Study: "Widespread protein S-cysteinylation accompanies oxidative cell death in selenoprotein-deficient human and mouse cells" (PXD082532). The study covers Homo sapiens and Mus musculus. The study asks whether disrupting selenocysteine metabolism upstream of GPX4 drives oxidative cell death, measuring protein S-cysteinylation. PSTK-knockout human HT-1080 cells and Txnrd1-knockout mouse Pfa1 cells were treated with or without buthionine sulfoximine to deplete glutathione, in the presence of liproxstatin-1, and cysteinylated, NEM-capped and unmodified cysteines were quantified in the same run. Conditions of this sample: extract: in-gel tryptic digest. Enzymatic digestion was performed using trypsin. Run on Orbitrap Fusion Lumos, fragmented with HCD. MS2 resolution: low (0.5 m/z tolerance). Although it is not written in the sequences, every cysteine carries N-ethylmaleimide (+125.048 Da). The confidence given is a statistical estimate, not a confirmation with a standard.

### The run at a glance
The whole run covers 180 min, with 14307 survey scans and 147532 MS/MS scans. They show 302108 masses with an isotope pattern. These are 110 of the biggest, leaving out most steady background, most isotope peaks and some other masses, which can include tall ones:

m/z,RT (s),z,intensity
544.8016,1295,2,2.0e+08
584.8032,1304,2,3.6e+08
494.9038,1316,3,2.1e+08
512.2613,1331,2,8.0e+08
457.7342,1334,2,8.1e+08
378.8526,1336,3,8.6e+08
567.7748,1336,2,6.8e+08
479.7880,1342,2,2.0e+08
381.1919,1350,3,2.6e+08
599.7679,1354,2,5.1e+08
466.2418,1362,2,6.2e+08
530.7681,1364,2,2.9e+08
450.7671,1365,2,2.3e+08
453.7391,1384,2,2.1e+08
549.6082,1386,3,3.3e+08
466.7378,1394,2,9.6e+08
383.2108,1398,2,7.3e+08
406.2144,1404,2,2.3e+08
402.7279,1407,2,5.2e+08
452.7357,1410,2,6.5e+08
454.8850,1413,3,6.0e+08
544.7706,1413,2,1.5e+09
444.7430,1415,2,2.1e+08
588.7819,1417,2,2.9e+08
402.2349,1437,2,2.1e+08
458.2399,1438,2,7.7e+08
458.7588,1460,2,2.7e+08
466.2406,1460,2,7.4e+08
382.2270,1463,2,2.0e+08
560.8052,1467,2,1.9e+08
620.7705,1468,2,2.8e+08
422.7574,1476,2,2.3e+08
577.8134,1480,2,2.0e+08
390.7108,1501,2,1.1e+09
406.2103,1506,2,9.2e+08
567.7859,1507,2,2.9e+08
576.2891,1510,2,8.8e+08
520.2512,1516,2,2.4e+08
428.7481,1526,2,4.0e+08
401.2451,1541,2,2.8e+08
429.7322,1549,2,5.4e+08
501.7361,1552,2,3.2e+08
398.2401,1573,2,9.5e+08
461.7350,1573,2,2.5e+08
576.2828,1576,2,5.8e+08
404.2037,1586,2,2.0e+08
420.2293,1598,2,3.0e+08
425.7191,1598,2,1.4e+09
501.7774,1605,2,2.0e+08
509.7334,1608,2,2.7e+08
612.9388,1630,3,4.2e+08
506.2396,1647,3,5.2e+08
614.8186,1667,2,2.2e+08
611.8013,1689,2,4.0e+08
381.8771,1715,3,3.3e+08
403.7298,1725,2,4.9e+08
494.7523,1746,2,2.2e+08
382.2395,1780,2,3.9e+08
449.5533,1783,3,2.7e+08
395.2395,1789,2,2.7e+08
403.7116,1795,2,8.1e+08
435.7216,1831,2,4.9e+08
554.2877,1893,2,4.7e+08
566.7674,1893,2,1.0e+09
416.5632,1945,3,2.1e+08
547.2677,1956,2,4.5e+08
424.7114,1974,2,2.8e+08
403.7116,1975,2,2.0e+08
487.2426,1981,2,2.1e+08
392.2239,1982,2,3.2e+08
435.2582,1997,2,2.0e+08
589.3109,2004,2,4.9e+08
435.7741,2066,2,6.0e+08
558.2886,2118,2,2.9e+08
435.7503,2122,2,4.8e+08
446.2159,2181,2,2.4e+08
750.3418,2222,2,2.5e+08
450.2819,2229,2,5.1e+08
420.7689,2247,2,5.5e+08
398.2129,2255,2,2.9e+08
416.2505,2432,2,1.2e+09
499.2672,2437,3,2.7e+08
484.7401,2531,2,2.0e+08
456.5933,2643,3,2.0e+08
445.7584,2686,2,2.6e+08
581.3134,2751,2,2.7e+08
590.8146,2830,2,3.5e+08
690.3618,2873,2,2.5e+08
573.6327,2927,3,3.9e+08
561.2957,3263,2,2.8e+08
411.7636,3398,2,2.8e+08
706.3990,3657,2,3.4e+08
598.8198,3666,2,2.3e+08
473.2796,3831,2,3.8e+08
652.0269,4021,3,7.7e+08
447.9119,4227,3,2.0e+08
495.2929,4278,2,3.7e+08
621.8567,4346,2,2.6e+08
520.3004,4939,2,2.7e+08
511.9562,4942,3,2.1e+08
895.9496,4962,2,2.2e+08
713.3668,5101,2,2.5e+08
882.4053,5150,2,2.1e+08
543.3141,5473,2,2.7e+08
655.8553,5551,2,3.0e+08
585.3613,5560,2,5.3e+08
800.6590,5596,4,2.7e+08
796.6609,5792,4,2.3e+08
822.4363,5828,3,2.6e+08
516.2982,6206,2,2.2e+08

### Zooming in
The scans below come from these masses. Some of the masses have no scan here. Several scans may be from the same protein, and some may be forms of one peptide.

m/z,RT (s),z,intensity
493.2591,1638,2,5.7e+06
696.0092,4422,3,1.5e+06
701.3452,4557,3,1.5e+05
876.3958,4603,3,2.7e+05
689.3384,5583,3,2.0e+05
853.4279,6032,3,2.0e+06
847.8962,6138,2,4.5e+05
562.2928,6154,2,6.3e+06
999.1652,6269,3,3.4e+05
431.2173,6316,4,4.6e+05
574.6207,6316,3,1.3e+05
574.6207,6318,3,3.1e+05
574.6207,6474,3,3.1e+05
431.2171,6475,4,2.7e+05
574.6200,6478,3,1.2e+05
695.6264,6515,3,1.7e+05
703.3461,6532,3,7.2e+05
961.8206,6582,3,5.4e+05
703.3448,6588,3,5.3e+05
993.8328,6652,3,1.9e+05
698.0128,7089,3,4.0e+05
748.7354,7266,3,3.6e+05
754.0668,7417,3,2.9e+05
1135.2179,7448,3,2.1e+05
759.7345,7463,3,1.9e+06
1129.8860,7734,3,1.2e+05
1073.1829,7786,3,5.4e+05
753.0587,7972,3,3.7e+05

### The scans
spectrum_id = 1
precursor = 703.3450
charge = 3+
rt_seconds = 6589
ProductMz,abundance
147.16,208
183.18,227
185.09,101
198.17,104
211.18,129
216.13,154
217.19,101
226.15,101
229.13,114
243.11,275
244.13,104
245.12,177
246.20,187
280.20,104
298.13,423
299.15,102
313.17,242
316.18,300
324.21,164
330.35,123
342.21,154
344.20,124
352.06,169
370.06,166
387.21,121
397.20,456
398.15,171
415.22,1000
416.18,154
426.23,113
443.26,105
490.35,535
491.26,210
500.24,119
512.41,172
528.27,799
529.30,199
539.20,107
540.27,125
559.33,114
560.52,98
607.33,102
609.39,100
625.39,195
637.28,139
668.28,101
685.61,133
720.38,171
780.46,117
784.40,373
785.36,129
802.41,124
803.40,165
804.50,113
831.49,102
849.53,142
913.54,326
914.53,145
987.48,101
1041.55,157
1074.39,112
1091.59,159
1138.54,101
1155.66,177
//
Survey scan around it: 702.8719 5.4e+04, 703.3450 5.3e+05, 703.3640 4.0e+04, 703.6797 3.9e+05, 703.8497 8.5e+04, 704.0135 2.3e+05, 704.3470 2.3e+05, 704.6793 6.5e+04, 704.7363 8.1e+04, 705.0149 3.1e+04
Likeliest peptide: CSVLPLSQNQEFM[+15.9949]PFVK [99%]
Source protein: Glycine--tRNA ligase (GARS1, P41250, Homo sapiens)
Ion assignments:
ion	m/z
y_1	147.16
y_2	246.20
b_2-H2O	298.13
b_2	316.18
a_3	387.21
b_3-H2O	397.20
b_3-H2O iso1	398.15
b_3	415.22
b_3 iso1	416.18
y_4	490.35
y_4 iso1	491.26
b_4	528.27
b_4 iso1	529.30
b_5-H2O	607.33
b_5	625.39
y_5	637.28
b_6-H2O	720.38
y_6	784.40
y_6 iso1	785.36
b_14-H2O(2+)	849.53
y_7	913.54
y_7 iso1	914.53
y_8	1041.55
y_9-NH3	1138.54
y_9	1155.66

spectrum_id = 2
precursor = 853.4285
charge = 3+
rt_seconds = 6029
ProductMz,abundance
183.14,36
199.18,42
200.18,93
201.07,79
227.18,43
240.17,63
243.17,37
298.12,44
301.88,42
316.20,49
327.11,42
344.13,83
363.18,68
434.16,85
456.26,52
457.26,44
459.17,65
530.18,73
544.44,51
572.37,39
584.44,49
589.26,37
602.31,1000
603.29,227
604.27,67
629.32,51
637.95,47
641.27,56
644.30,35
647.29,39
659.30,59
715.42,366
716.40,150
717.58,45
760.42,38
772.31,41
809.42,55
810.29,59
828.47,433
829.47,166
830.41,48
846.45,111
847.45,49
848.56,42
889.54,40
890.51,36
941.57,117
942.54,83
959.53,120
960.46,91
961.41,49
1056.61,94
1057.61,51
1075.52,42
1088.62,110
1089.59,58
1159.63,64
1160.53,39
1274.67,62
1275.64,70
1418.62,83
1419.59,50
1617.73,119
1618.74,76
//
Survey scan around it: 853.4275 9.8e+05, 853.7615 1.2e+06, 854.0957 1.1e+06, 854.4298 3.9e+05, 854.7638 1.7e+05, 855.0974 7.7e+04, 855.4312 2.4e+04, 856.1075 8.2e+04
Likeliest peptide: AKPYEGSILEADCDILIPAASEK [99%]
Source protein: Glutamate dehydrogenase 1, mitochondrial (GLUD1, P00367, Homo sapiens)
Ion assignments:
ion	m/z
b_2-NH3	183.14
b_2	200.18
y_3	363.18
y_4	434.16
b_5	589.26
y_6	602.31
y_6 iso1	603.29
b_12(2+)	637.95
y_7	715.42
y_7 iso1	716.40
b_14(2+)	809.42
y_8	828.47
b_8	846.45
b_8 iso1	847.45
y_9	941.57
b_9	959.53
b_9 iso1	960.46
y_10	1056.61
y_10 iso1	1057.61
b_10	1088.62
b_11	1159.63
b_11 iso1	1160.53
b_12	1274.67
b_14	1617.73
b_14 iso1	1618.74

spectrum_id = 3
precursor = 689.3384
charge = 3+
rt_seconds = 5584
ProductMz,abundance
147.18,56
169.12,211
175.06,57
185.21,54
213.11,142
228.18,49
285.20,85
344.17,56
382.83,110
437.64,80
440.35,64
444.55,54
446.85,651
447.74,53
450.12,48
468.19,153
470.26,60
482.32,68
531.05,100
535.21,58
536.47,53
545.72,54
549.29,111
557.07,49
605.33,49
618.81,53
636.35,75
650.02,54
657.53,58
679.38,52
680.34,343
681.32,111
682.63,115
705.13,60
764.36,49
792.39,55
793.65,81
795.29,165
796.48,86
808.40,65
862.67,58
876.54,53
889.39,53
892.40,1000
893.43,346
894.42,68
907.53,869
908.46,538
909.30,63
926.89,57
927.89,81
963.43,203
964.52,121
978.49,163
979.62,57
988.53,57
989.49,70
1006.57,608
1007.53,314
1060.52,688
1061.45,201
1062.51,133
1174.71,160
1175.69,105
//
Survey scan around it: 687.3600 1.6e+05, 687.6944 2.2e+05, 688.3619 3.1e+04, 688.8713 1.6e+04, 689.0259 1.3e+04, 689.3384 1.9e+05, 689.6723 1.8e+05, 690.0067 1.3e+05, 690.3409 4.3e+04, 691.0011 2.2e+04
Likeliest peptide: KGFIGPGIDVPAPDMSTGER plus a sodium ion in place of a proton (+21.982 Da), site not determined [40%]
Source protein: Glutamate dehydrogenase 1, mitochondrial (GLUD1, P00367, Homo sapiens), if the peptide is right
Ion assignments:
ion	m/z
b_2-NH3	169.12
y_1	175.06
y_3-NH3	344.17
y_8(2+)	446.85
y_9(2+)	482.32
y_10(2+)	531.05
y_5	549.29
b_13(2+)	636.35
b_7	657.53
y_6	680.34
y_6 iso1	681.32
y_7	795.29
y_7 iso1	796.48
b_9-H2O	889.39
y_8	892.40
y_8 iso1	893.43
b_9	907.53
b_9 iso1	908.46
y_9	963.43
y_9 iso1	964.52
b_10-H2O	988.53
b_10-NH3	989.49
b_10	1006.57
b_10 iso1	1007.53
y_10	1060.52
y_10 iso1	1061.45
b_12	1174.71
b_12 iso1	1175.69

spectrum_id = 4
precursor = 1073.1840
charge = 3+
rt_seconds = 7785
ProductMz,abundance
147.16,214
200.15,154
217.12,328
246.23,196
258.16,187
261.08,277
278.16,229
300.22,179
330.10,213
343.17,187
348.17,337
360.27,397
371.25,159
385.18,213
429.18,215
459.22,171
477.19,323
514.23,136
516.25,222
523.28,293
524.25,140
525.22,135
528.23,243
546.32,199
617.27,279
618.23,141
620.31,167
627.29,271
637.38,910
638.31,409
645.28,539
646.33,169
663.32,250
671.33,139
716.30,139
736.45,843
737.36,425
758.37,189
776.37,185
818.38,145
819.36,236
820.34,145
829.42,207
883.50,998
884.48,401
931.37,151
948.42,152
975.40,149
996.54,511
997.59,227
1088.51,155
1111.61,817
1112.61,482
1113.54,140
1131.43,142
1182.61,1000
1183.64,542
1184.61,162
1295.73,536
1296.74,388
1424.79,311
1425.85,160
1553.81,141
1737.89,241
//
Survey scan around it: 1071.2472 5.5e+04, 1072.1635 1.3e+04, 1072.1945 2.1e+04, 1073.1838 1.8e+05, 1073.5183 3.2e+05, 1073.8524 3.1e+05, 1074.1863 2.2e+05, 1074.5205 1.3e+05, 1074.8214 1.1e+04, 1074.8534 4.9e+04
Likeliest peptide: SEMESVLAQLDNYGQQELADLFVNYNVK [99%]
Source protein: Glycine--tRNA ligase (GARS1, P41250, Homo sapiens)
Ion assignments:
ion	m/z
y_1	147.16
b_2	217.12
y_2	246.23
b_3-H2O	330.10
y_3-NH3	343.17
b_3	348.17
y_3	360.27
b_4-H2O	459.22
b_4	477.19
y_4	523.28
y_5-NH3	620.31
y_5	637.38
y_5 iso1	638.31
b_6-H2O	645.28
b_6-H2O iso1	646.33
b_6	663.32
y_6	736.45
y_6 iso1	737.36
b_7-H2O	758.37
b_7	776.37
b_8-H2O	829.42
y_7	883.50
y_7 iso1	884.48
b_9	975.40
y_8	996.54
y_8 iso1	997.59
b_10	1088.51
y_9	1111.61
y_9 iso1	1112.61
y_10	1182.61
y_10 iso1	1183.64
y_11	1295.73
y_11 iso1	1296.74
y_12	1424.79
y_12 iso1	1425.85
y_15	1737.89

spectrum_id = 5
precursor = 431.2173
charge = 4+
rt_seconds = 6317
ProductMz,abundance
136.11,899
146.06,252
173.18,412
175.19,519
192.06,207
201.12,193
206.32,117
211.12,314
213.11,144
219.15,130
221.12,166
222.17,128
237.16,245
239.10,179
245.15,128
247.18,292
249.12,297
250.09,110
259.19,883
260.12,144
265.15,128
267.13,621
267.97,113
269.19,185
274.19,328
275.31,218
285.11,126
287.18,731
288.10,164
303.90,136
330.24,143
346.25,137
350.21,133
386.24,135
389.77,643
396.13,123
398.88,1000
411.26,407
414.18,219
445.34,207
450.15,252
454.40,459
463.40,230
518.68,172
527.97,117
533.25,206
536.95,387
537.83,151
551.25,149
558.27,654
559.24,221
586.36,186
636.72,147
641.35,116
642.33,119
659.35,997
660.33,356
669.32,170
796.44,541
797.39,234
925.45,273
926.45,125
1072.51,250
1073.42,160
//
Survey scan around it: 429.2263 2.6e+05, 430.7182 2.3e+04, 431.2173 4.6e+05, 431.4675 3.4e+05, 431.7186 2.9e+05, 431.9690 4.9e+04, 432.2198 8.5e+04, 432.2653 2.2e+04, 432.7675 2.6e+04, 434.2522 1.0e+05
Likeliest peptide: [+42.0106]-IMYTVFEHTFHVR [85%]
Source protein: Glycine--tRNA ligase (GARS1, P41250, Homo sapiens)
Ion assignments:
ion	m/z
Y immonium	136.11
y_1	175.19
y_3(2+)	206.32
a_2	259.19
b_2-H2O	269.19
y_2	274.19
b_2	287.18
y_5(2+)	330.24
y_6(2+)	398.88
y_3	411.26
b_3	450.15
y_7(2+)	463.40
b_4-H2O	533.25
y_8(2+)	536.95
b_4	551.25
y_4	558.27
y_4 iso1	559.24
y_9(2+)	586.36
y_10(2+)	636.72
y_5-H2O	641.35
y_5-NH3	642.33
y_5	659.35
y_5 iso1	660.33
y_6	796.44
y_7	925.45
y_8	1072.51
y_8 iso1	1073.42

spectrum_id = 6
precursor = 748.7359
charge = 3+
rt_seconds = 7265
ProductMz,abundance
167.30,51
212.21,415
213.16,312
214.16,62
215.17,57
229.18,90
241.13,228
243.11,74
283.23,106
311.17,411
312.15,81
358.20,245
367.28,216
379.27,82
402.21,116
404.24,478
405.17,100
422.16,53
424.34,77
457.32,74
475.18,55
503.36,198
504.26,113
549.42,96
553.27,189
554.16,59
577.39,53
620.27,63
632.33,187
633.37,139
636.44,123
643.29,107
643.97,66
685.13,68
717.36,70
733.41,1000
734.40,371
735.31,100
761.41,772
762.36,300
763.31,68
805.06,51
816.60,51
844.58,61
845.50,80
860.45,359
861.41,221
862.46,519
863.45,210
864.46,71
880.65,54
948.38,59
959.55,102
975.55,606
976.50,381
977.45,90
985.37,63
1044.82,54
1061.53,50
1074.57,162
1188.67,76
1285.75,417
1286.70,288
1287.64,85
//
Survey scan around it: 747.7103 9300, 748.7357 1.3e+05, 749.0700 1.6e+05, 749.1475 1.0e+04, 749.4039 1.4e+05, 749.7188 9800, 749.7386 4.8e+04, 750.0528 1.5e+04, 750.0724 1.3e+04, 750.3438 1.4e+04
Likeliest peptide: [+26.0157]-TLYVEEVVPNVIEPSFGLGR [90%]
Source protein: Glycine--tRNA ligase (GARS1, P41250, Homo sapiens)
Ion assignments:
ion	m/z
b_2	241.13
y_7(2+)	367.28
y_4	402.21
b_3	404.24
b_3 iso1	405.17
b_4	503.36
y_5	549.42
b_5	632.33
y_6	636.44
y_12(2+)	643.29
y_7	733.41
y_7 iso1	734.40
b_6	761.41
b_6 iso1	762.36
b_14(2+)	805.06
y_8-NH3	845.50
b_7	860.45
b_7 iso1	861.41
y_8	862.46
y_8 iso1	863.45
b_8	959.55
y_9	975.55
y_9 iso1	976.50
y_10	1074.57
y_11	1188.67
y_12	1285.75
y_12 iso1	1286.70

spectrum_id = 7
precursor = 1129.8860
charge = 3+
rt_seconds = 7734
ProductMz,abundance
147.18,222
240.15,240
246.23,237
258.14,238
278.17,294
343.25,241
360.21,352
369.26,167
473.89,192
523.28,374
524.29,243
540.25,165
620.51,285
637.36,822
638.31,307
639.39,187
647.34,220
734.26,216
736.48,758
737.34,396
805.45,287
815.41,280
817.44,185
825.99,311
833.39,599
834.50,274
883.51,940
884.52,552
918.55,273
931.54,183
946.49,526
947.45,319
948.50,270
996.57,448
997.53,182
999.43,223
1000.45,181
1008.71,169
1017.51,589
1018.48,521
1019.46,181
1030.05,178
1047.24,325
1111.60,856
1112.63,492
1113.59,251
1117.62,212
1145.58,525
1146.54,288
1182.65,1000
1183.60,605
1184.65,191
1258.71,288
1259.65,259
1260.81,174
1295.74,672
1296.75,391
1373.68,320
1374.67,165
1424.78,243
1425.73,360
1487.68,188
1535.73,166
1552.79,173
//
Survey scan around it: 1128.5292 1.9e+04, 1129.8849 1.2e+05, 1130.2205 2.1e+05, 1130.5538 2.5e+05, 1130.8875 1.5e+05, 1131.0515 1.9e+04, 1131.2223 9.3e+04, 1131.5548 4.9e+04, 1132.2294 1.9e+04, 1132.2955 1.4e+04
Relative to scan 4, the neutral mass is about 170.11 Da heavier. Shared peaks include scan 4's y_5, y_6, y_7, y_8, y_9, y_10, y_11 and y_12. Moved by the same mass: scan 4's b_4 to 647.34 (b_5 here), b_6 to 833.39 (b_7 here), b_7 to 946.49 (b_8 here), b_9 to 1145.58 (b_10 here), b_10 to 1258.71 (b_11 here).
Likeliest peptide: [+42.0106]-KSEMESVLAQLDNYGQQELADLFVNYNVK [75%]
Source protein: Glycine--tRNA ligase (GARS1, P41250, Homo sapiens), if the peptide is right
Ion assignments:
ion	m/z
y_1	147.18
b_2-H2O	240.15
y_2	246.23
b_2	258.14
y_3-NH3	343.25
y_3	360.21
b_8(2+)	473.89
y_4	523.28
y_5	637.36
y_5 iso1	638.31
b_5	647.34
b_6	734.26
y_6	736.48
y_6 iso1	737.34
b_7-H2O	815.41
b_14(2+)	825.99
b_7	833.39
b_7 iso1	834.50
y_7	883.51
y_7 iso1	884.52
b_16(2+)	918.55
b_8	946.49
b_8 iso1	947.45
y_8	996.57
y_8 iso1	997.53
b_9	1017.51
b_18(2+)	1047.24
y_9	1111.60
y_9 iso1	1112.63
a_10	1117.62
b_10	1145.58
b_10 iso1	1146.54
y_10	1182.65
y_10 iso1	1183.60
b_11	1258.71
b_11 iso1	1259.65
y_11	1295.74
y_11 iso1	1296.75
b_12	1373.68
b_12 iso1	1374.67
y_12	1424.78
b_13	1487.68
y_13-NH3	1535.73
y_13	1552.79

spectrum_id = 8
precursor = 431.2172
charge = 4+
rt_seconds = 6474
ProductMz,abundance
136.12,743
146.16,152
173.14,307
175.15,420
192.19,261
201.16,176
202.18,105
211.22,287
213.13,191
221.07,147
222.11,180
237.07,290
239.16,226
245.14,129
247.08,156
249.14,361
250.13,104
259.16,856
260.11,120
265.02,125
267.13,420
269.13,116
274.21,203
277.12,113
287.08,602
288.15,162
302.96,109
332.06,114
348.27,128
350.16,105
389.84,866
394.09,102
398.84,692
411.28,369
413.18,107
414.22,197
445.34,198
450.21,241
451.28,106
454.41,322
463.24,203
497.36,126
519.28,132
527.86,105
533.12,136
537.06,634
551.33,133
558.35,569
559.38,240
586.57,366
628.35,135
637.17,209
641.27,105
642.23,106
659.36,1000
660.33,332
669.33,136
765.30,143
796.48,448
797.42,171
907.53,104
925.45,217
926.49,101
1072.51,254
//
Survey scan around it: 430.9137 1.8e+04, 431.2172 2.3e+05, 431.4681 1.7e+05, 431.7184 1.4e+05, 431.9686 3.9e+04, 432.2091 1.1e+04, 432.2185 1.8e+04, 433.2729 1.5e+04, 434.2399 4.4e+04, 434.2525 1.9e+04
The same precursor as scan 5, but 3 min later. A modification may sit on another residue here, which would move the fragments between the two sites. The peaks in common include that scan's y_6, y_6(2+), y_7, y_7(2+), y_8, y_8(2+), y_9(2+) and y_10(2+).
Likeliest peptide: [+26.0157]-IM[+15.9949]YTVFEHTFHVR [85%]
Source protein: Glycine--tRNA ligase (GARS1, P41250, Homo sapiens)
Ion assignments:
ion	m/z
Y immonium	136.12
y_1	175.15
a_2	259.16
b_2-H2O	269.13
y_2	274.21
b_2	287.08
y_6(2+)	398.84
y_3	411.28
b_3	450.21
y_7(2+)	463.24
y_8(2+)	537.06
b_4	551.33
y_4	558.35
y_4 iso1	559.38
y_9(2+)	586.57
y_10(2+)	637.17
y_5	659.36
y_5 iso1	660.33
y_6	796.48
y_7	925.45
y_8	1072.51

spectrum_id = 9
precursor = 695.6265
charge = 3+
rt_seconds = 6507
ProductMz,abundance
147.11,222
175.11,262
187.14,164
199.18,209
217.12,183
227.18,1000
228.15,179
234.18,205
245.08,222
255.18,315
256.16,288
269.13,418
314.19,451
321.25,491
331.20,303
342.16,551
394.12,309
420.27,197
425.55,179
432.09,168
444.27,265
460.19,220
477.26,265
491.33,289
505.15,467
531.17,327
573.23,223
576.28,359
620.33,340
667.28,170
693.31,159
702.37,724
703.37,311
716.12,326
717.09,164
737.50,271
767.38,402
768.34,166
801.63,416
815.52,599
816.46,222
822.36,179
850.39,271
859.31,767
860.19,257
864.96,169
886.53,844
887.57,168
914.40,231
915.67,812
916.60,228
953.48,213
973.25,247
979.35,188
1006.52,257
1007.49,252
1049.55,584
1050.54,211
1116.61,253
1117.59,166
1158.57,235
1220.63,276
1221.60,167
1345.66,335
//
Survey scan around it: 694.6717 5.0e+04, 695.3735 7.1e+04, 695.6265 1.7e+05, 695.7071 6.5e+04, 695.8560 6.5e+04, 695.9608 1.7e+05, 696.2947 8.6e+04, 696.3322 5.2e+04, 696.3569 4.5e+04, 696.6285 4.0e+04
Likeliest peptide: GSEYDDFLDEFM[+15.9949]EAVSSK [99%]
Source protein: NADP-dependent malic enzyme (ME1, P48163, Homo sapiens)
Ion assignments:
ion	m/z
y_1	147.11
y_2-NH3	217.12
y_2	234.18
y_3	321.25
y_4	420.27
y_5	491.33
y_6	620.33
b_6	667.28
y_7	767.38
y_7 iso1	768.34
y_8	914.40
y_10	1158.57

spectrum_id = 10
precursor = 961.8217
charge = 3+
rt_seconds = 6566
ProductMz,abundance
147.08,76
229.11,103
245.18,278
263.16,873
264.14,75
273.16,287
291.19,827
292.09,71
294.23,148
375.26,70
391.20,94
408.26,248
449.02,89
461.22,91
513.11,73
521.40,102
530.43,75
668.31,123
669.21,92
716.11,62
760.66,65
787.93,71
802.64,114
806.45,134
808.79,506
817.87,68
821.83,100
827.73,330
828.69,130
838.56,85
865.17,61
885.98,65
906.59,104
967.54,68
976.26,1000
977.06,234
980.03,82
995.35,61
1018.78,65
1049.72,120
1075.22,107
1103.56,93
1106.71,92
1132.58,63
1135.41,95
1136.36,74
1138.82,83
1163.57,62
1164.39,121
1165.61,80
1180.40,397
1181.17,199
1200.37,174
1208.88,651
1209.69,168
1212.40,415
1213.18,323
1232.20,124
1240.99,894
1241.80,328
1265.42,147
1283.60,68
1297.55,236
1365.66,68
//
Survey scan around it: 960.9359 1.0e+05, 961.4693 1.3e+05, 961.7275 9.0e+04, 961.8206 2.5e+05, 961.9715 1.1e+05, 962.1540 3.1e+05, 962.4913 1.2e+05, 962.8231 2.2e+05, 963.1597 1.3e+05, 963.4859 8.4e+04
Likeliest peptide: [+42.0106]-TFIGPGGNM[+15.9949]PGYLRPETAQGIFLNFK [85%]
Source protein: Glycine--tRNA ligase (GARS1, P41250, Homo sapiens)
Ion assignments:
ion	m/z
y_1	147.08
a_2	263.16
b_2-H2O	273.16
b_2	291.19
y_2	294.23
y_3-NH3 or y_6(2+)	391.20
y_3	408.26
b_4	461.22
y_4	521.40
y_5	668.31
b_14(2+)	760.66
b_15(2+) or y_22(3+)	808.79
y_14(2+)	817.87
y_23(3+)	827.73
y_7	838.56
y_17(2+)	976.26
y_18(2+)	1049.72
y_19(2+)	1106.71
y_20(2+)	1135.41
y_10	1138.82
y_21(2+)	1163.57
y_22(2+)	1212.40
y_23(2+)	1240.99
y_24(2+)	1297.55

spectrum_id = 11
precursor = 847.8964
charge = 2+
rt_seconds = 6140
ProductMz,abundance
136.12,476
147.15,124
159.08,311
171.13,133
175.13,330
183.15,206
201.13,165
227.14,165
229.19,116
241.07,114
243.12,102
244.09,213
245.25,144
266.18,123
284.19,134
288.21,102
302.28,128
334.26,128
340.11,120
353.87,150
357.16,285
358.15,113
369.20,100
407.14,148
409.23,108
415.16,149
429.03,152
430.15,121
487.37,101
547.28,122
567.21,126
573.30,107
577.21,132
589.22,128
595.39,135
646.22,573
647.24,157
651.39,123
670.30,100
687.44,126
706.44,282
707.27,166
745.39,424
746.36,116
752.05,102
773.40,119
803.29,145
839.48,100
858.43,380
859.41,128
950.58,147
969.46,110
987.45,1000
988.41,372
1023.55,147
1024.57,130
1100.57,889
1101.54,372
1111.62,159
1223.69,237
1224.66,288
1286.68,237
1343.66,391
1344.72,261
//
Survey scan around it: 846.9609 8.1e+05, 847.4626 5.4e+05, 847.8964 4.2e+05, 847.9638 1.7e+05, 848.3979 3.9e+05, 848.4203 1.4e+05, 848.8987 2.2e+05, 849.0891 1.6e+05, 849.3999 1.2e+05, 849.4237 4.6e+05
Likeliest peptide: TSYGWIEIVGCADR [99%]
Source protein: Glycine--tRNA ligase (GARS1, P41250, Homo sapiens)
Ion assignments:
ion	m/z
Y immonium	136.12
W immonium	159.08
b_2-H2O	171.13
y_1	175.13
b_4	409.23
a_5	567.21
b_5-H2O	577.21
y_4	589.22
b_5	595.39
y_5	646.22
y_5 iso1	647.24
y_6	745.39
y_6 iso1	746.36
y_7	858.43
y_7 iso1	859.41
b_8	950.58
y_8-H2O	969.46
y_8	987.45
y_8 iso1	988.41
y_9	1100.57
y_9 iso1	1101.54
y_10	1286.68
y_11	1343.66
y_11 iso1	1344.72

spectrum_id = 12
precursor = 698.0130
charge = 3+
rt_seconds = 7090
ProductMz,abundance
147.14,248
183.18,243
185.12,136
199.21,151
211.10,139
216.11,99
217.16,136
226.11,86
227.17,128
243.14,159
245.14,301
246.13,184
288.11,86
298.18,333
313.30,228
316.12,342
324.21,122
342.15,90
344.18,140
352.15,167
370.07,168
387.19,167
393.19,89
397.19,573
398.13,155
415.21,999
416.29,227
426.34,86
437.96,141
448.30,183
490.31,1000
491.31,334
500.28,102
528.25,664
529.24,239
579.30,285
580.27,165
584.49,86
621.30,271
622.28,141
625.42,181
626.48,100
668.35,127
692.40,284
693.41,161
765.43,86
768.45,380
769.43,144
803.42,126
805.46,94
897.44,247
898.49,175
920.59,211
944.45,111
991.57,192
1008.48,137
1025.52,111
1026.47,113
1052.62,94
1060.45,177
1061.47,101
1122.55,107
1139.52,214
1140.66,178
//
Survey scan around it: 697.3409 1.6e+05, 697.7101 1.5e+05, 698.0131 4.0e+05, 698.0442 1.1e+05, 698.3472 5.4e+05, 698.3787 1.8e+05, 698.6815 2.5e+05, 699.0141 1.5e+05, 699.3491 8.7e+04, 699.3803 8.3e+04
Relative to scan 1, the neutral mass is about 16.00 Da lighter. Recurring here: that scan's b_2, b_3, b_4, y_1 and y_4. Shifted by that mass: scan 1's y_5 to 621.30, y_6 to 768.45, y_7 to 897.44, y_8 to 1025.52, y_9 to 1139.52.
Likeliest peptide: CSVLPLSQNQEFMPFVK [99%]
Source protein: Glycine--tRNA ligase (GARS1, P41250, Homo sapiens)
Ion assignments:
ion	m/z
y_1	147.14
a_2	288.11
b_2-H2O	298.18
b_2	316.12
a_3	387.19
y_3	393.19
b_3-H2O	397.19
b_3-H2O iso1	398.13
b_3	415.21
b_3 iso1	416.29
y_4	490.31
y_4 iso1	491.31
a_4	500.28
b_4	528.25
b_4 iso1	529.24
y_5	621.30
y_5 iso1	622.28
b_5 or y_10-H2O(2+)	625.42
y_6	768.45
y_6 iso1	769.43
y_7	897.44
y_7 iso1	898.49
y_8-NH3	1008.48
y_8	1025.52
y_9-NH3	1122.55
y_9	1139.52
y_9 iso1	1140.66

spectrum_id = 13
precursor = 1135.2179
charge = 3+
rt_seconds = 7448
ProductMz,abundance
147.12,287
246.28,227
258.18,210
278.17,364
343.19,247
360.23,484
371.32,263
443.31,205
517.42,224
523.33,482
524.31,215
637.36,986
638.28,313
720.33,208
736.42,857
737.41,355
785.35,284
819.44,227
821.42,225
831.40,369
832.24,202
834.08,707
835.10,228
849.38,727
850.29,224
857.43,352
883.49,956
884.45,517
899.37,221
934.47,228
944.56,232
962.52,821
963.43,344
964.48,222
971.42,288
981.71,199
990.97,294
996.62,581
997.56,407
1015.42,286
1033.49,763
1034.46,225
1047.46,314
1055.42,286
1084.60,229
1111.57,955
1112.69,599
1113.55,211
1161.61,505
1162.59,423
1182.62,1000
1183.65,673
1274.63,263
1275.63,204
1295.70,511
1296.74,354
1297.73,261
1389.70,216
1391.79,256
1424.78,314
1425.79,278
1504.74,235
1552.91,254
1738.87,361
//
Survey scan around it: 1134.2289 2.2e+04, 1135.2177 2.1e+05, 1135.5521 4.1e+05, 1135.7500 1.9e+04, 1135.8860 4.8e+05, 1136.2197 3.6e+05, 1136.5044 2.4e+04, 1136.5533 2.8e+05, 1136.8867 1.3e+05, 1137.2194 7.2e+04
Relative to scan 4, the neutral mass is about 186.10 Da heavier. The peaks in common include scan 4's y_5, y_6, y_7, y_8, y_9, y_10, y_11 and y_12. Moved by the same mass: scan 4's b_6 to 849.38 (b_7 here), b_7 to 962.52 (b_8 here), b_9 to 1161.61 (b_10 here), b_10 to 1274.63 (b_11 here).
Likeliest peptide: [+42.0106]-KSEM[+15.9949]ESVLAQLDNYGQQELADLFVNYNVK [80%]
Source protein: Glycine--tRNA ligase (GARS1, P41250, Homo sapiens), if the peptide is right
Ion assignments:
ion	m/z
y_1	147.12
y_2	246.28
b_2	258.18
y_3-NH3	343.19
y_3	360.23
b_9(2+)	517.42
y_4	523.33
y_4 iso1	524.31
y_5	637.36
y_5 iso1	638.28
y_6	736.42
y_6 iso1	737.41
a_7	821.42
b_7-H2O	831.40
b_7-H2O iso1	832.24
b_14(2+)	834.08
b_7	849.38
b_7 iso1	850.29
y_7	883.49
y_7 iso1	884.45
a_8	934.47
b_8	962.52
b_8 iso1	963.43
b_17-H2O(2+)	981.71
y_8	996.62
y_8 iso1	997.56
b_9-H2O	1015.42
b_9	1033.49
b_9 iso1	1034.46
b_18(2+)	1055.42
y_9	1111.57
y_9 iso1	1112.69
b_10	1161.61
b_10 iso1	1162.59
y_10	1182.62
y_10 iso1	1183.65
b_11	1274.63
b_11 iso1	1275.63
y_11	1295.70
y_11 iso1	1296.74
b_12	1389.70
y_12	1424.78
y_12 iso1	1425.79
y_13	1552.91

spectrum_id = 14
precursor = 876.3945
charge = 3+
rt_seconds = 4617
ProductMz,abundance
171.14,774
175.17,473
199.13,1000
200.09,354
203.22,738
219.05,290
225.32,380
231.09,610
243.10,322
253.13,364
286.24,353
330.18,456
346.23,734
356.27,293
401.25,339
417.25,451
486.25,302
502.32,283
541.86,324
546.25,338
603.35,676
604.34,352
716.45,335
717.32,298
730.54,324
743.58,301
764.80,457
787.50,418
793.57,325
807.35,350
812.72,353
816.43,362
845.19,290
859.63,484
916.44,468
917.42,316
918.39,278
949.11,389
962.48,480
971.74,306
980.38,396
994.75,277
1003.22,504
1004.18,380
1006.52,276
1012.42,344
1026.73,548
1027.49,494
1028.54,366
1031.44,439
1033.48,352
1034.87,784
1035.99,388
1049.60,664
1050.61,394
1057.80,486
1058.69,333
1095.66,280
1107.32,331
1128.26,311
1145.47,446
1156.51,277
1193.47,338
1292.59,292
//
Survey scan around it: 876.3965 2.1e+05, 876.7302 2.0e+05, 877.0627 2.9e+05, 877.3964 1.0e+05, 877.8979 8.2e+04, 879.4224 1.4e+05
Likeliest peptide: unassigned

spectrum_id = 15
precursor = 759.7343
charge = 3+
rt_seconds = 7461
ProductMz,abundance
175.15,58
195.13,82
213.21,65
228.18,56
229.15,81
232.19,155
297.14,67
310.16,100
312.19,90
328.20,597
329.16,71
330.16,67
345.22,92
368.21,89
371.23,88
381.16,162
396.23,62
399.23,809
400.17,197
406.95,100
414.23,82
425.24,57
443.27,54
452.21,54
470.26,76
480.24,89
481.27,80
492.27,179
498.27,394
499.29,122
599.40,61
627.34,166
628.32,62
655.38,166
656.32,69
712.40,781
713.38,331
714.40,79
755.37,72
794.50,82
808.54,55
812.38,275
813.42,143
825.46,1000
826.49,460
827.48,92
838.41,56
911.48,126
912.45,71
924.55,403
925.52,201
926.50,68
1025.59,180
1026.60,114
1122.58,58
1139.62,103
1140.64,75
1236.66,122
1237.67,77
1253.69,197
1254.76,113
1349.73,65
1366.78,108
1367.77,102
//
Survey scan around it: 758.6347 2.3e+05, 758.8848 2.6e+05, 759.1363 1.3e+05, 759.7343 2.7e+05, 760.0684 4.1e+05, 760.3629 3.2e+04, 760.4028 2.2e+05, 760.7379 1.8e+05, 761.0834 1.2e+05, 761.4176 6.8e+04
Likeliest peptide: [+42.0106]-LGDAVEQGVINNTVLGYFIGR [85%]
Source protein: Glycine--tRNA ligase (GARS1, P41250, Homo sapiens)
Ion assignments:
ion	m/z
y_1	175.15
b_2-H2O	195.13
b_2	213.21
y_2	232.19
b_3-H2O	310.16
b_3	328.20
y_3	345.22
a_4	371.23
b_4-H2O	381.16
b_4	399.23
b_4 iso1	400.17
b_8(2+)	406.95
a_5	470.26
b_5-H2O	480.24
y_4	492.27
b_5	498.27
b_5 iso1	499.29
a_6	599.40
b_6 or y_11(2+)	627.34
y_5	655.38
y_5 iso1	656.32
y_6	712.40
y_6 iso1	713.38
b_7	755.37
y_7-NH3	808.54
b_8	812.38
b_8 iso1	813.42
y_7	825.46
y_7 iso1	826.49
b_9	911.48
b_9 iso1	912.45
y_8	924.55
y_8 iso1	925.52
y_9	1025.59
y_9 iso1	1026.60
y_10-NH3	1122.58
y_10	1139.62
y_10 iso1	1140.64
y_11-NH3	1236.66
y_11-NH3 iso1	1237.67
y_11	1253.69
y_11 iso1	1254.76
y_12-NH3	1349.73
y_12	1366.78
y_12 iso1	1367.77

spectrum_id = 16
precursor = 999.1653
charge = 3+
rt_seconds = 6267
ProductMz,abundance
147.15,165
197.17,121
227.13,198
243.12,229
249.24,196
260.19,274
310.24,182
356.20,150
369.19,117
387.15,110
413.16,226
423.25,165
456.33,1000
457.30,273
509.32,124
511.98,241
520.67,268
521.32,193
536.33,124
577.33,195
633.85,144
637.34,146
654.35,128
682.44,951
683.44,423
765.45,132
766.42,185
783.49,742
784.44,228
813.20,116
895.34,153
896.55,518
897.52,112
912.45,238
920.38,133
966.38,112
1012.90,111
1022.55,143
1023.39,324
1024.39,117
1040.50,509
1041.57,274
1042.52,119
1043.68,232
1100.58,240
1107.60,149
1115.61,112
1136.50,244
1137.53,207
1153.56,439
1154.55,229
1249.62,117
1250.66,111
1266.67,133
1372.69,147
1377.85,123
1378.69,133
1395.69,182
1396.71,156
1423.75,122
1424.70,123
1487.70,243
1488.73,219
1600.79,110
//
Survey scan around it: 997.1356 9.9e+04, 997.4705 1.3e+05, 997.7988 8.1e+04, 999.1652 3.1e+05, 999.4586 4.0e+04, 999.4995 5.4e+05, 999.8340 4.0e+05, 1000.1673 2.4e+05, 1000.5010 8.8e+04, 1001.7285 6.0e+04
Likeliest peptide: QHFIQEEQILEIDCTM[+15.9949]LTPEPVLK [99%]
Source protein: Glycine--tRNA ligase (GARS1, P41250, Homo sapiens)
Ion assignments:
ion	m/z
y_1	147.15
y_2	260.19
b_3	413.16
y_4	456.33
y_4 iso1	457.30
b_4-NH3	509.32
b_8(2+)	520.67
b_9(2+)	577.33
b_10(2+)	633.85
b_5-NH3	637.34
b_5	654.35
y_6	682.44
y_6 iso1	683.44
y_7-H2O or b_6-H2O	765.45
y_7-NH3 or b_6-NH3	766.42
y_7	783.49
y_7 iso1	784.44
b_7-NH3	895.34
y_8	896.55
y_8 iso1	897.52
b_7	912.45
b_8-H2O	1022.55
b_8-NH3	1023.39
b_8-NH3 iso1	1024.39
b_8	1040.50
b_8 iso1	1041.57
y_9	1043.68
b_9-NH3	1136.50
b_9-NH3 iso1	1137.53
b_9	1153.56
b_9 iso1	1154.55
b_10-NH3	1249.62
b_10-NH3 iso1	1250.66
b_10	1266.67
y_11	1372.69
b_11-NH3	1378.69
b_11	1395.69
b_11 iso1	1396.71
y_12	1487.70
y_12 iso1	1488.73
y_13	1600.79

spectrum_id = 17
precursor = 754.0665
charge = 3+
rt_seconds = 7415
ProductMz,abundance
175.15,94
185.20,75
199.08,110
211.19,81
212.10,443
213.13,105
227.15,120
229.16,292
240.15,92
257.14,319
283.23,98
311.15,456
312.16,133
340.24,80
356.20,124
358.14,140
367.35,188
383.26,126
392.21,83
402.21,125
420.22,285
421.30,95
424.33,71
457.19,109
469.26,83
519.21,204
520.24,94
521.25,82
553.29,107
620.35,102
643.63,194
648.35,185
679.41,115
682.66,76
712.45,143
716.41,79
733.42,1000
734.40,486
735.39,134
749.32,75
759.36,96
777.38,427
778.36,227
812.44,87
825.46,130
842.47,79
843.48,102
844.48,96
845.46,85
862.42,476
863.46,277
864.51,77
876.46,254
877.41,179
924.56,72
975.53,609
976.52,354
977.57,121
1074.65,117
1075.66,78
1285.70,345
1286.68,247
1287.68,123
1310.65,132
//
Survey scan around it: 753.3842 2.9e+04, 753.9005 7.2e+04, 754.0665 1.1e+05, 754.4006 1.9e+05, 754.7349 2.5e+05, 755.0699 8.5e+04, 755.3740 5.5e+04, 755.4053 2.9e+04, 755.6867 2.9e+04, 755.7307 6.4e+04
Against scan 6, the neutral mass is about 15.99 Da heavier. Recurring here: scan 6's y_4, y_7, y_7(2+), y_8 and y_10. Shifted by that mass: scan 6's b_2 to 257.14, b_3 to 420.22, b_4 to 519.21, b_5 to 648.35, b_6 to 777.38.
Likeliest peptide: [+42.0106]-TLYVEEVVPNVIEPSFGLGR [85%]
Source protein: Glycine--tRNA ligase (GARS1, P41250, Homo sapiens)
Ion assignments:
ion	m/z
y_1	175.15
a_2	229.16
b_2	257.14
y_7(2+)	367.35
a_3	392.21
y_4	402.21
b_3	420.22
b_3 iso1	421.30
b_4	519.21
b_4 iso1	520.24
a_5	620.35
y_12(2+) or b_11(2+)	643.63
b_5	648.35
y_7-NH3	716.41
y_7	733.42
y_7 iso1	734.40
a_6	749.32
b_6-H2O	759.36
b_6	777.38
b_6 iso1	778.36
y_8	862.42
y_8 iso1	863.46
b_7	876.46
b_7 iso1	877.41
y_9 or b_8	975.53
y_10	1074.65
y_10 iso1	1075.66
y_12 or b_11	1285.70

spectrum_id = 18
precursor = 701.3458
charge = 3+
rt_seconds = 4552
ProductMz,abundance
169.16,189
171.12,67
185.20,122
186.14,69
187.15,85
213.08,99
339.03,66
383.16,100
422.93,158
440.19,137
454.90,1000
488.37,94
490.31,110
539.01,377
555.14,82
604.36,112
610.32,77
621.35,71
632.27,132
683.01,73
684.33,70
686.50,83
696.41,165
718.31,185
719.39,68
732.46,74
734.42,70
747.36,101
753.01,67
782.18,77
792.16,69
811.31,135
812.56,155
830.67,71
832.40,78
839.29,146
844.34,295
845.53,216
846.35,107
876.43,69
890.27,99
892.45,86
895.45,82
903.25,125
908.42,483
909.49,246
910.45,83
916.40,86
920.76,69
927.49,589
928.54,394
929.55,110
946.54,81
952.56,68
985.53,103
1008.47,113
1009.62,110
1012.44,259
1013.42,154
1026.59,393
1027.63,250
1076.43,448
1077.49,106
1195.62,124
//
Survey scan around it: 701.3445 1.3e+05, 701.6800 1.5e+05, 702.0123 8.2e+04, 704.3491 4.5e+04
Likeliest peptide: none found

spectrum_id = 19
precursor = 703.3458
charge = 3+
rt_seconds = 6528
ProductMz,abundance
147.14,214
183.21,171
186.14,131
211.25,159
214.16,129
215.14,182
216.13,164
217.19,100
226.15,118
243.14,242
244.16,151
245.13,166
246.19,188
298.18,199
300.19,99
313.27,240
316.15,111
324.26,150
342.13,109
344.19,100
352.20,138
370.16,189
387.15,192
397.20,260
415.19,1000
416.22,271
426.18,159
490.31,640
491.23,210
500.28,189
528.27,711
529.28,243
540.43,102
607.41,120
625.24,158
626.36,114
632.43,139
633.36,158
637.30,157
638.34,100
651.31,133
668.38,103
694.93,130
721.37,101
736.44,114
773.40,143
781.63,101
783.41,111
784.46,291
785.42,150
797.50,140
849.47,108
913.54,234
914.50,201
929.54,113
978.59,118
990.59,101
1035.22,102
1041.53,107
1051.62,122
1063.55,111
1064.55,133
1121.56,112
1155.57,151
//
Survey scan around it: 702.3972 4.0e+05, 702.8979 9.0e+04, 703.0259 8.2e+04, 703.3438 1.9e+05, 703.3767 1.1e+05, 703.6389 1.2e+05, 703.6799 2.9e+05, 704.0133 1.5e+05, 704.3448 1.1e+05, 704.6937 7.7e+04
The same precursor as scan 1. Shared peaks include scan 1's y_1, y_2, y_4, y_5, y_6, y_7, y_8 and y_9.
Likeliest peptide: CSVLPLSQNQEFM[+15.9949]PFVK [99%]
Source protein: Glycine--tRNA ligase (GARS1, P41250, Homo sapiens)
Ion assignments:
ion	m/z
y_1	147.14
y_2	246.19
b_2	316.15
a_3	387.15
b_3-H2O	397.20
b_3	415.19
b_3 iso1	416.22
y_4	490.31
y_4 iso1	491.23
a_4	500.28
b_4	528.27
b_4 iso1	529.28
b_5	625.24
y_5	637.30
b_12(2+)	736.44
y_6	784.46
y_6 iso1	785.42
b_14-H2O(2+)	849.47
y_7	913.54
y_8	1041.53
y_9	1155.57

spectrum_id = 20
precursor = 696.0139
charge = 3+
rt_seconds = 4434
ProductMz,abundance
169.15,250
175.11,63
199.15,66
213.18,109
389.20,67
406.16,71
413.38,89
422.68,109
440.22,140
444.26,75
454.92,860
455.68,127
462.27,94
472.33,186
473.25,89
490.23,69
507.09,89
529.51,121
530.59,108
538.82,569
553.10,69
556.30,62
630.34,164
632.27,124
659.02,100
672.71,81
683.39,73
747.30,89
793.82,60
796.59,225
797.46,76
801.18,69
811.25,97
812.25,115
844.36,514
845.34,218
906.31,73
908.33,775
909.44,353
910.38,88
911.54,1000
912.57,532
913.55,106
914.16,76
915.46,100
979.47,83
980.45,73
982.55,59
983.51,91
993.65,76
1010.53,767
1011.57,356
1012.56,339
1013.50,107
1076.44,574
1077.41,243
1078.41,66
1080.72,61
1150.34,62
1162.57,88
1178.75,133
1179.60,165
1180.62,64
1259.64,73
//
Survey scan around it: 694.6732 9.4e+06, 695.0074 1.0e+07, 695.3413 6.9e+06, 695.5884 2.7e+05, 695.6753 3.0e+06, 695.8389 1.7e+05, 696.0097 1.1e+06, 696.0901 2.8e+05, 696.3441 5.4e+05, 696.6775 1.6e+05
Likeliest peptide: [+26.0157]-KGFIGPGIDVPAPDM[+15.9949]STGER [25%]
Source protein: Glutamate dehydrogenase 1, mitochondrial (GLUD1, P00367, Homo sapiens), if the peptide is right
Ion assignments:
ion	m/z
y_1	175.11
y_7(2+)	406.16
y_8(2+)	454.92
y_4	462.27
b_4	472.33
y_9(2+)	490.23
b_5	529.51
y_10(2+)	538.82
b_7	683.39
b_8	796.59
b_8 iso1	797.46
y_7	811.25
y_8	908.33
y_8 iso1	909.44
b_9	911.54
b_9 iso1	912.57
y_9	979.47
b_10-NH3	993.65
b_10	1010.53
b_10 iso1	1011.57
y_10	1076.44
y_10 iso1	1077.41
b_12	1178.75

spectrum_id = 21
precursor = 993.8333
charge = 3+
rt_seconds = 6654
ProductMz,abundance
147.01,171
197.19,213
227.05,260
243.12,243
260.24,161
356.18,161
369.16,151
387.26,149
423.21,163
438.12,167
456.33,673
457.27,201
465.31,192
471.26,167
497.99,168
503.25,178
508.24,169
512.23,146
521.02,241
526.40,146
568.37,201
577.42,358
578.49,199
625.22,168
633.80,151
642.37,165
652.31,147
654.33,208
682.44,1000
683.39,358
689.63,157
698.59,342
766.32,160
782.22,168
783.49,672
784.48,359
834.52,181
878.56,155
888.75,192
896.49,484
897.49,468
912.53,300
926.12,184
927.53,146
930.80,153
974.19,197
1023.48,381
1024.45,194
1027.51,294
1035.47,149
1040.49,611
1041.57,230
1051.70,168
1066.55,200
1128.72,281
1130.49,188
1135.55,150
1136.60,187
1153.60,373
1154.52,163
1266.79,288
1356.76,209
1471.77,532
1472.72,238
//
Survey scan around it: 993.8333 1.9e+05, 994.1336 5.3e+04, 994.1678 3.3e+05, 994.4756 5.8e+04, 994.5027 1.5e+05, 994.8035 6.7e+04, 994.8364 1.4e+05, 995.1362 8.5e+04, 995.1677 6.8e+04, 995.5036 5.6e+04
Against scan 16, this peptide measures about 16.00 Da lighter. The peaks in common include that scan's b_10, b_10(2+), y_1, y_2, y_4, y_6, y_7 and y_8. Moved by the same mass: scan 16's y_9 to 1027.51, y_11 to 1356.76, y_12 to 1471.77.
Likeliest peptide: QHFIQEEQILEIDCTMLTPEPVLK [99%]
Source protein: Glycine--tRNA ligase (GARS1, P41250, Homo sapiens)
Ion assignments:
ion	m/z
y_1	147.01
y_2	260.24
y_4	456.33
y_4 iso1	457.27
b_4-H2O	508.24
b_8(2+)	521.02
b_4	526.40
y_5-NH3	568.37
b_9(2+)	577.42
b_10(2+)	633.80
b_5	654.33
y_6	682.44
y_6 iso1	683.39
b_11(2+)	698.59
y_7	783.49
y_7 iso1	784.48
y_8-H2O	878.56
y_8	896.49
b_7	912.53
b_8-NH3	1023.48
b_8-NH3 iso1	1024.45
y_9	1027.51
b_8	1040.49
b_8 iso1	1041.57
y_10	1128.72
b_9-H2O	1135.55
b_9-NH3	1136.60
b_9	1153.60
b_9 iso1	1154.52
b_10	1266.79
y_11	1356.76
y_12	1471.77
y_12 iso1	1472.72

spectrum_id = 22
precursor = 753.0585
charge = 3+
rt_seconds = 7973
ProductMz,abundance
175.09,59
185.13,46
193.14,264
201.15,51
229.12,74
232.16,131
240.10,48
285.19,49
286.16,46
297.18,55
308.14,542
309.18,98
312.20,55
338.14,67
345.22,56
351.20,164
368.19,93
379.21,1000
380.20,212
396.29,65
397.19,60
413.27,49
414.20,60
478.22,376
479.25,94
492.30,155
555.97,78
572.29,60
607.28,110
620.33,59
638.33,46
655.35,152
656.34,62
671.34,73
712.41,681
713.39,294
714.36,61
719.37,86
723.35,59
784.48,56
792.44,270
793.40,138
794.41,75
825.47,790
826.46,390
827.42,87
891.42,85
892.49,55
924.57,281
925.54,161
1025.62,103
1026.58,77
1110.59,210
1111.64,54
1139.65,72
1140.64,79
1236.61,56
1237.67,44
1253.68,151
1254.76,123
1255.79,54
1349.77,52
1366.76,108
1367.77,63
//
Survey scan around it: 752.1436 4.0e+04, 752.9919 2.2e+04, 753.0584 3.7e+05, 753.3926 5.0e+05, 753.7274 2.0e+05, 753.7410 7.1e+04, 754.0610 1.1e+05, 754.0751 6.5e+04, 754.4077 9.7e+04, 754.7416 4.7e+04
Relative to scan 15, this peptide measures about 20.03 Da lighter. Shared peaks include that scan's y_5, y_6, y_7, y_8, y_9, y_10, y_11 and y_12. Shifted by that mass: scan 15's b_3 to 308.14, b_4 to 379.21, b_5 to 478.22, b_8 to 792.44, b_9 to 891.42.
Likeliest peptide: LGDAVEQGVINNTVLGYFIGR + a sodium ion in place of a proton (+21.982 Da) (site open) [90%]
Source protein: Glycine--tRNA ligase (GARS1, P41250, Homo sapiens)
Ion assignments:
ion	m/z
y_1	175.09
y_2	232.16
b_3	308.14
y_3	345.22
a_4	351.20
b_7(2+)	368.19
b_4	379.21
b_4 iso1	380.20
y_7(2+)	413.27
b_5	478.22
b_5 iso1	479.25
y_4	492.30
b_6	607.28
y_5-NH3	638.33
y_5	655.35
y_5 iso1	656.34
y_6	712.41
y_6 iso1	713.39
b_8	792.44
b_8 iso1	793.40
y_7	825.47
y_7 iso1	826.46
b_9	891.42
b_9 iso1	892.49
y_8	924.57
y_8 iso1	925.54
y_9	1025.62
y_9 iso1	1026.58
y_10	1139.65
y_11-NH3	1236.61
y_11-NH3 iso1	1237.67
y_11	1253.68
y_11 iso1	1254.76
y_12-NH3	1349.77
y_12	1366.76
y_12 iso1	1367.77

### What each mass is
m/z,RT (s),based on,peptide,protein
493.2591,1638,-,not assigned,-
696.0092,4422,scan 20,[+26.0157]-KGFIGPGIDVPAPDM[+15.9949]STGER (only a guess),"GLUD1, if the peptide is right"
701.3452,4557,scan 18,not assigned,-
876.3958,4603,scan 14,not assigned,-
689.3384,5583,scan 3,KGFIGPGIDVPAPDMSTGER + a sodium ion in place of a proton (+21.982 Da) (site open) (only a guess),"GLUD1, if the peptide is right"
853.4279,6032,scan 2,AKPYEGSILEADCDILIPAASEK,GLUD1
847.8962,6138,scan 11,TSYGWIEIVGCADR,GARS1
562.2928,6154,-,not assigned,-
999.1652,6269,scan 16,QHFIQEEQILEIDCTM[+15.9949]LTPEPVLK,GARS1
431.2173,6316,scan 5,[+42.0106]-IMYTVFEHTFHVR,GARS1
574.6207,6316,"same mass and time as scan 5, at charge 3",[+42.0106]-IMYTVFEHTFHVR,GARS1
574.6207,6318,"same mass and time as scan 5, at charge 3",[+42.0106]-IMYTVFEHTFHVR,GARS1
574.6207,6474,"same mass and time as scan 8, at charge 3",[+26.0157]-IM[+15.9949]YTVFEHTFHVR,GARS1
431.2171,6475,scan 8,[+26.0157]-IM[+15.9949]YTVFEHTFHVR,GARS1
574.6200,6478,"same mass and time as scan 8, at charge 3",[+26.0157]-IM[+15.9949]YTVFEHTFHVR,GARS1
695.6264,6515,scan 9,GSEYDDFLDEFM[+15.9949]EAVSSK,ME1
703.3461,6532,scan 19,CSVLPLSQNQEFM[+15.9949]PFVK,GARS1
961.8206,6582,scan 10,[+42.0106]-TFIGPGGNM[+15.9949]PGYLRPETAQGIFLNFK,GARS1
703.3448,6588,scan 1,CSVLPLSQNQEFM[+15.9949]PFVK,GARS1
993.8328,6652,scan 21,QHFIQEEQILEIDCTMLTPEPVLK,GARS1
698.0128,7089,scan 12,CSVLPLSQNQEFMPFVK,GARS1
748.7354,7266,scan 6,[+26.0157]-TLYVEEVVPNVIEPSFGLGR,GARS1
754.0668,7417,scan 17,[+42.0106]-TLYVEEVVPNVIEPSFGLGR,GARS1
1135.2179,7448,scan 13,[+42.0106]-KSEM[+15.9949]ESVLAQLDNYGQQELADLFVNYNVK (uncertain),"GARS1, if the peptide is right"
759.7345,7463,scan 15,[+42.0106]-LGDAVEQGVINNTVLGYFIGR,GARS1
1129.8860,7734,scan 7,[+42.0106]-KSEMESVLAQLDNYGQQELADLFVNYNVK (uncertain),"GARS1, if the peptide is right"
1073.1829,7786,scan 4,SEMESVLAQLDNYGQQELADLFVNYNVK,GARS1
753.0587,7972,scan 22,"LGDAVEQGVINNTVLGYFIGR and a sodium ion in place of a proton (+21.982 Da), position not fixed by the fragments",GARS1

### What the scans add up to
- Scans 1, 4, 5, 6, 8, 10, 11, 12, 15, 16, 17, 19, 21 and 22: 8 peptides of Glycine--tRNA ligase (GARS1, P41250, Homo sapiens). These scans cover residues 167-190, 237-264, 284-309, 392-412, 451-464, 564-596 and 616-632 of its 739 residues. Scans 7 and 13 may belong here too.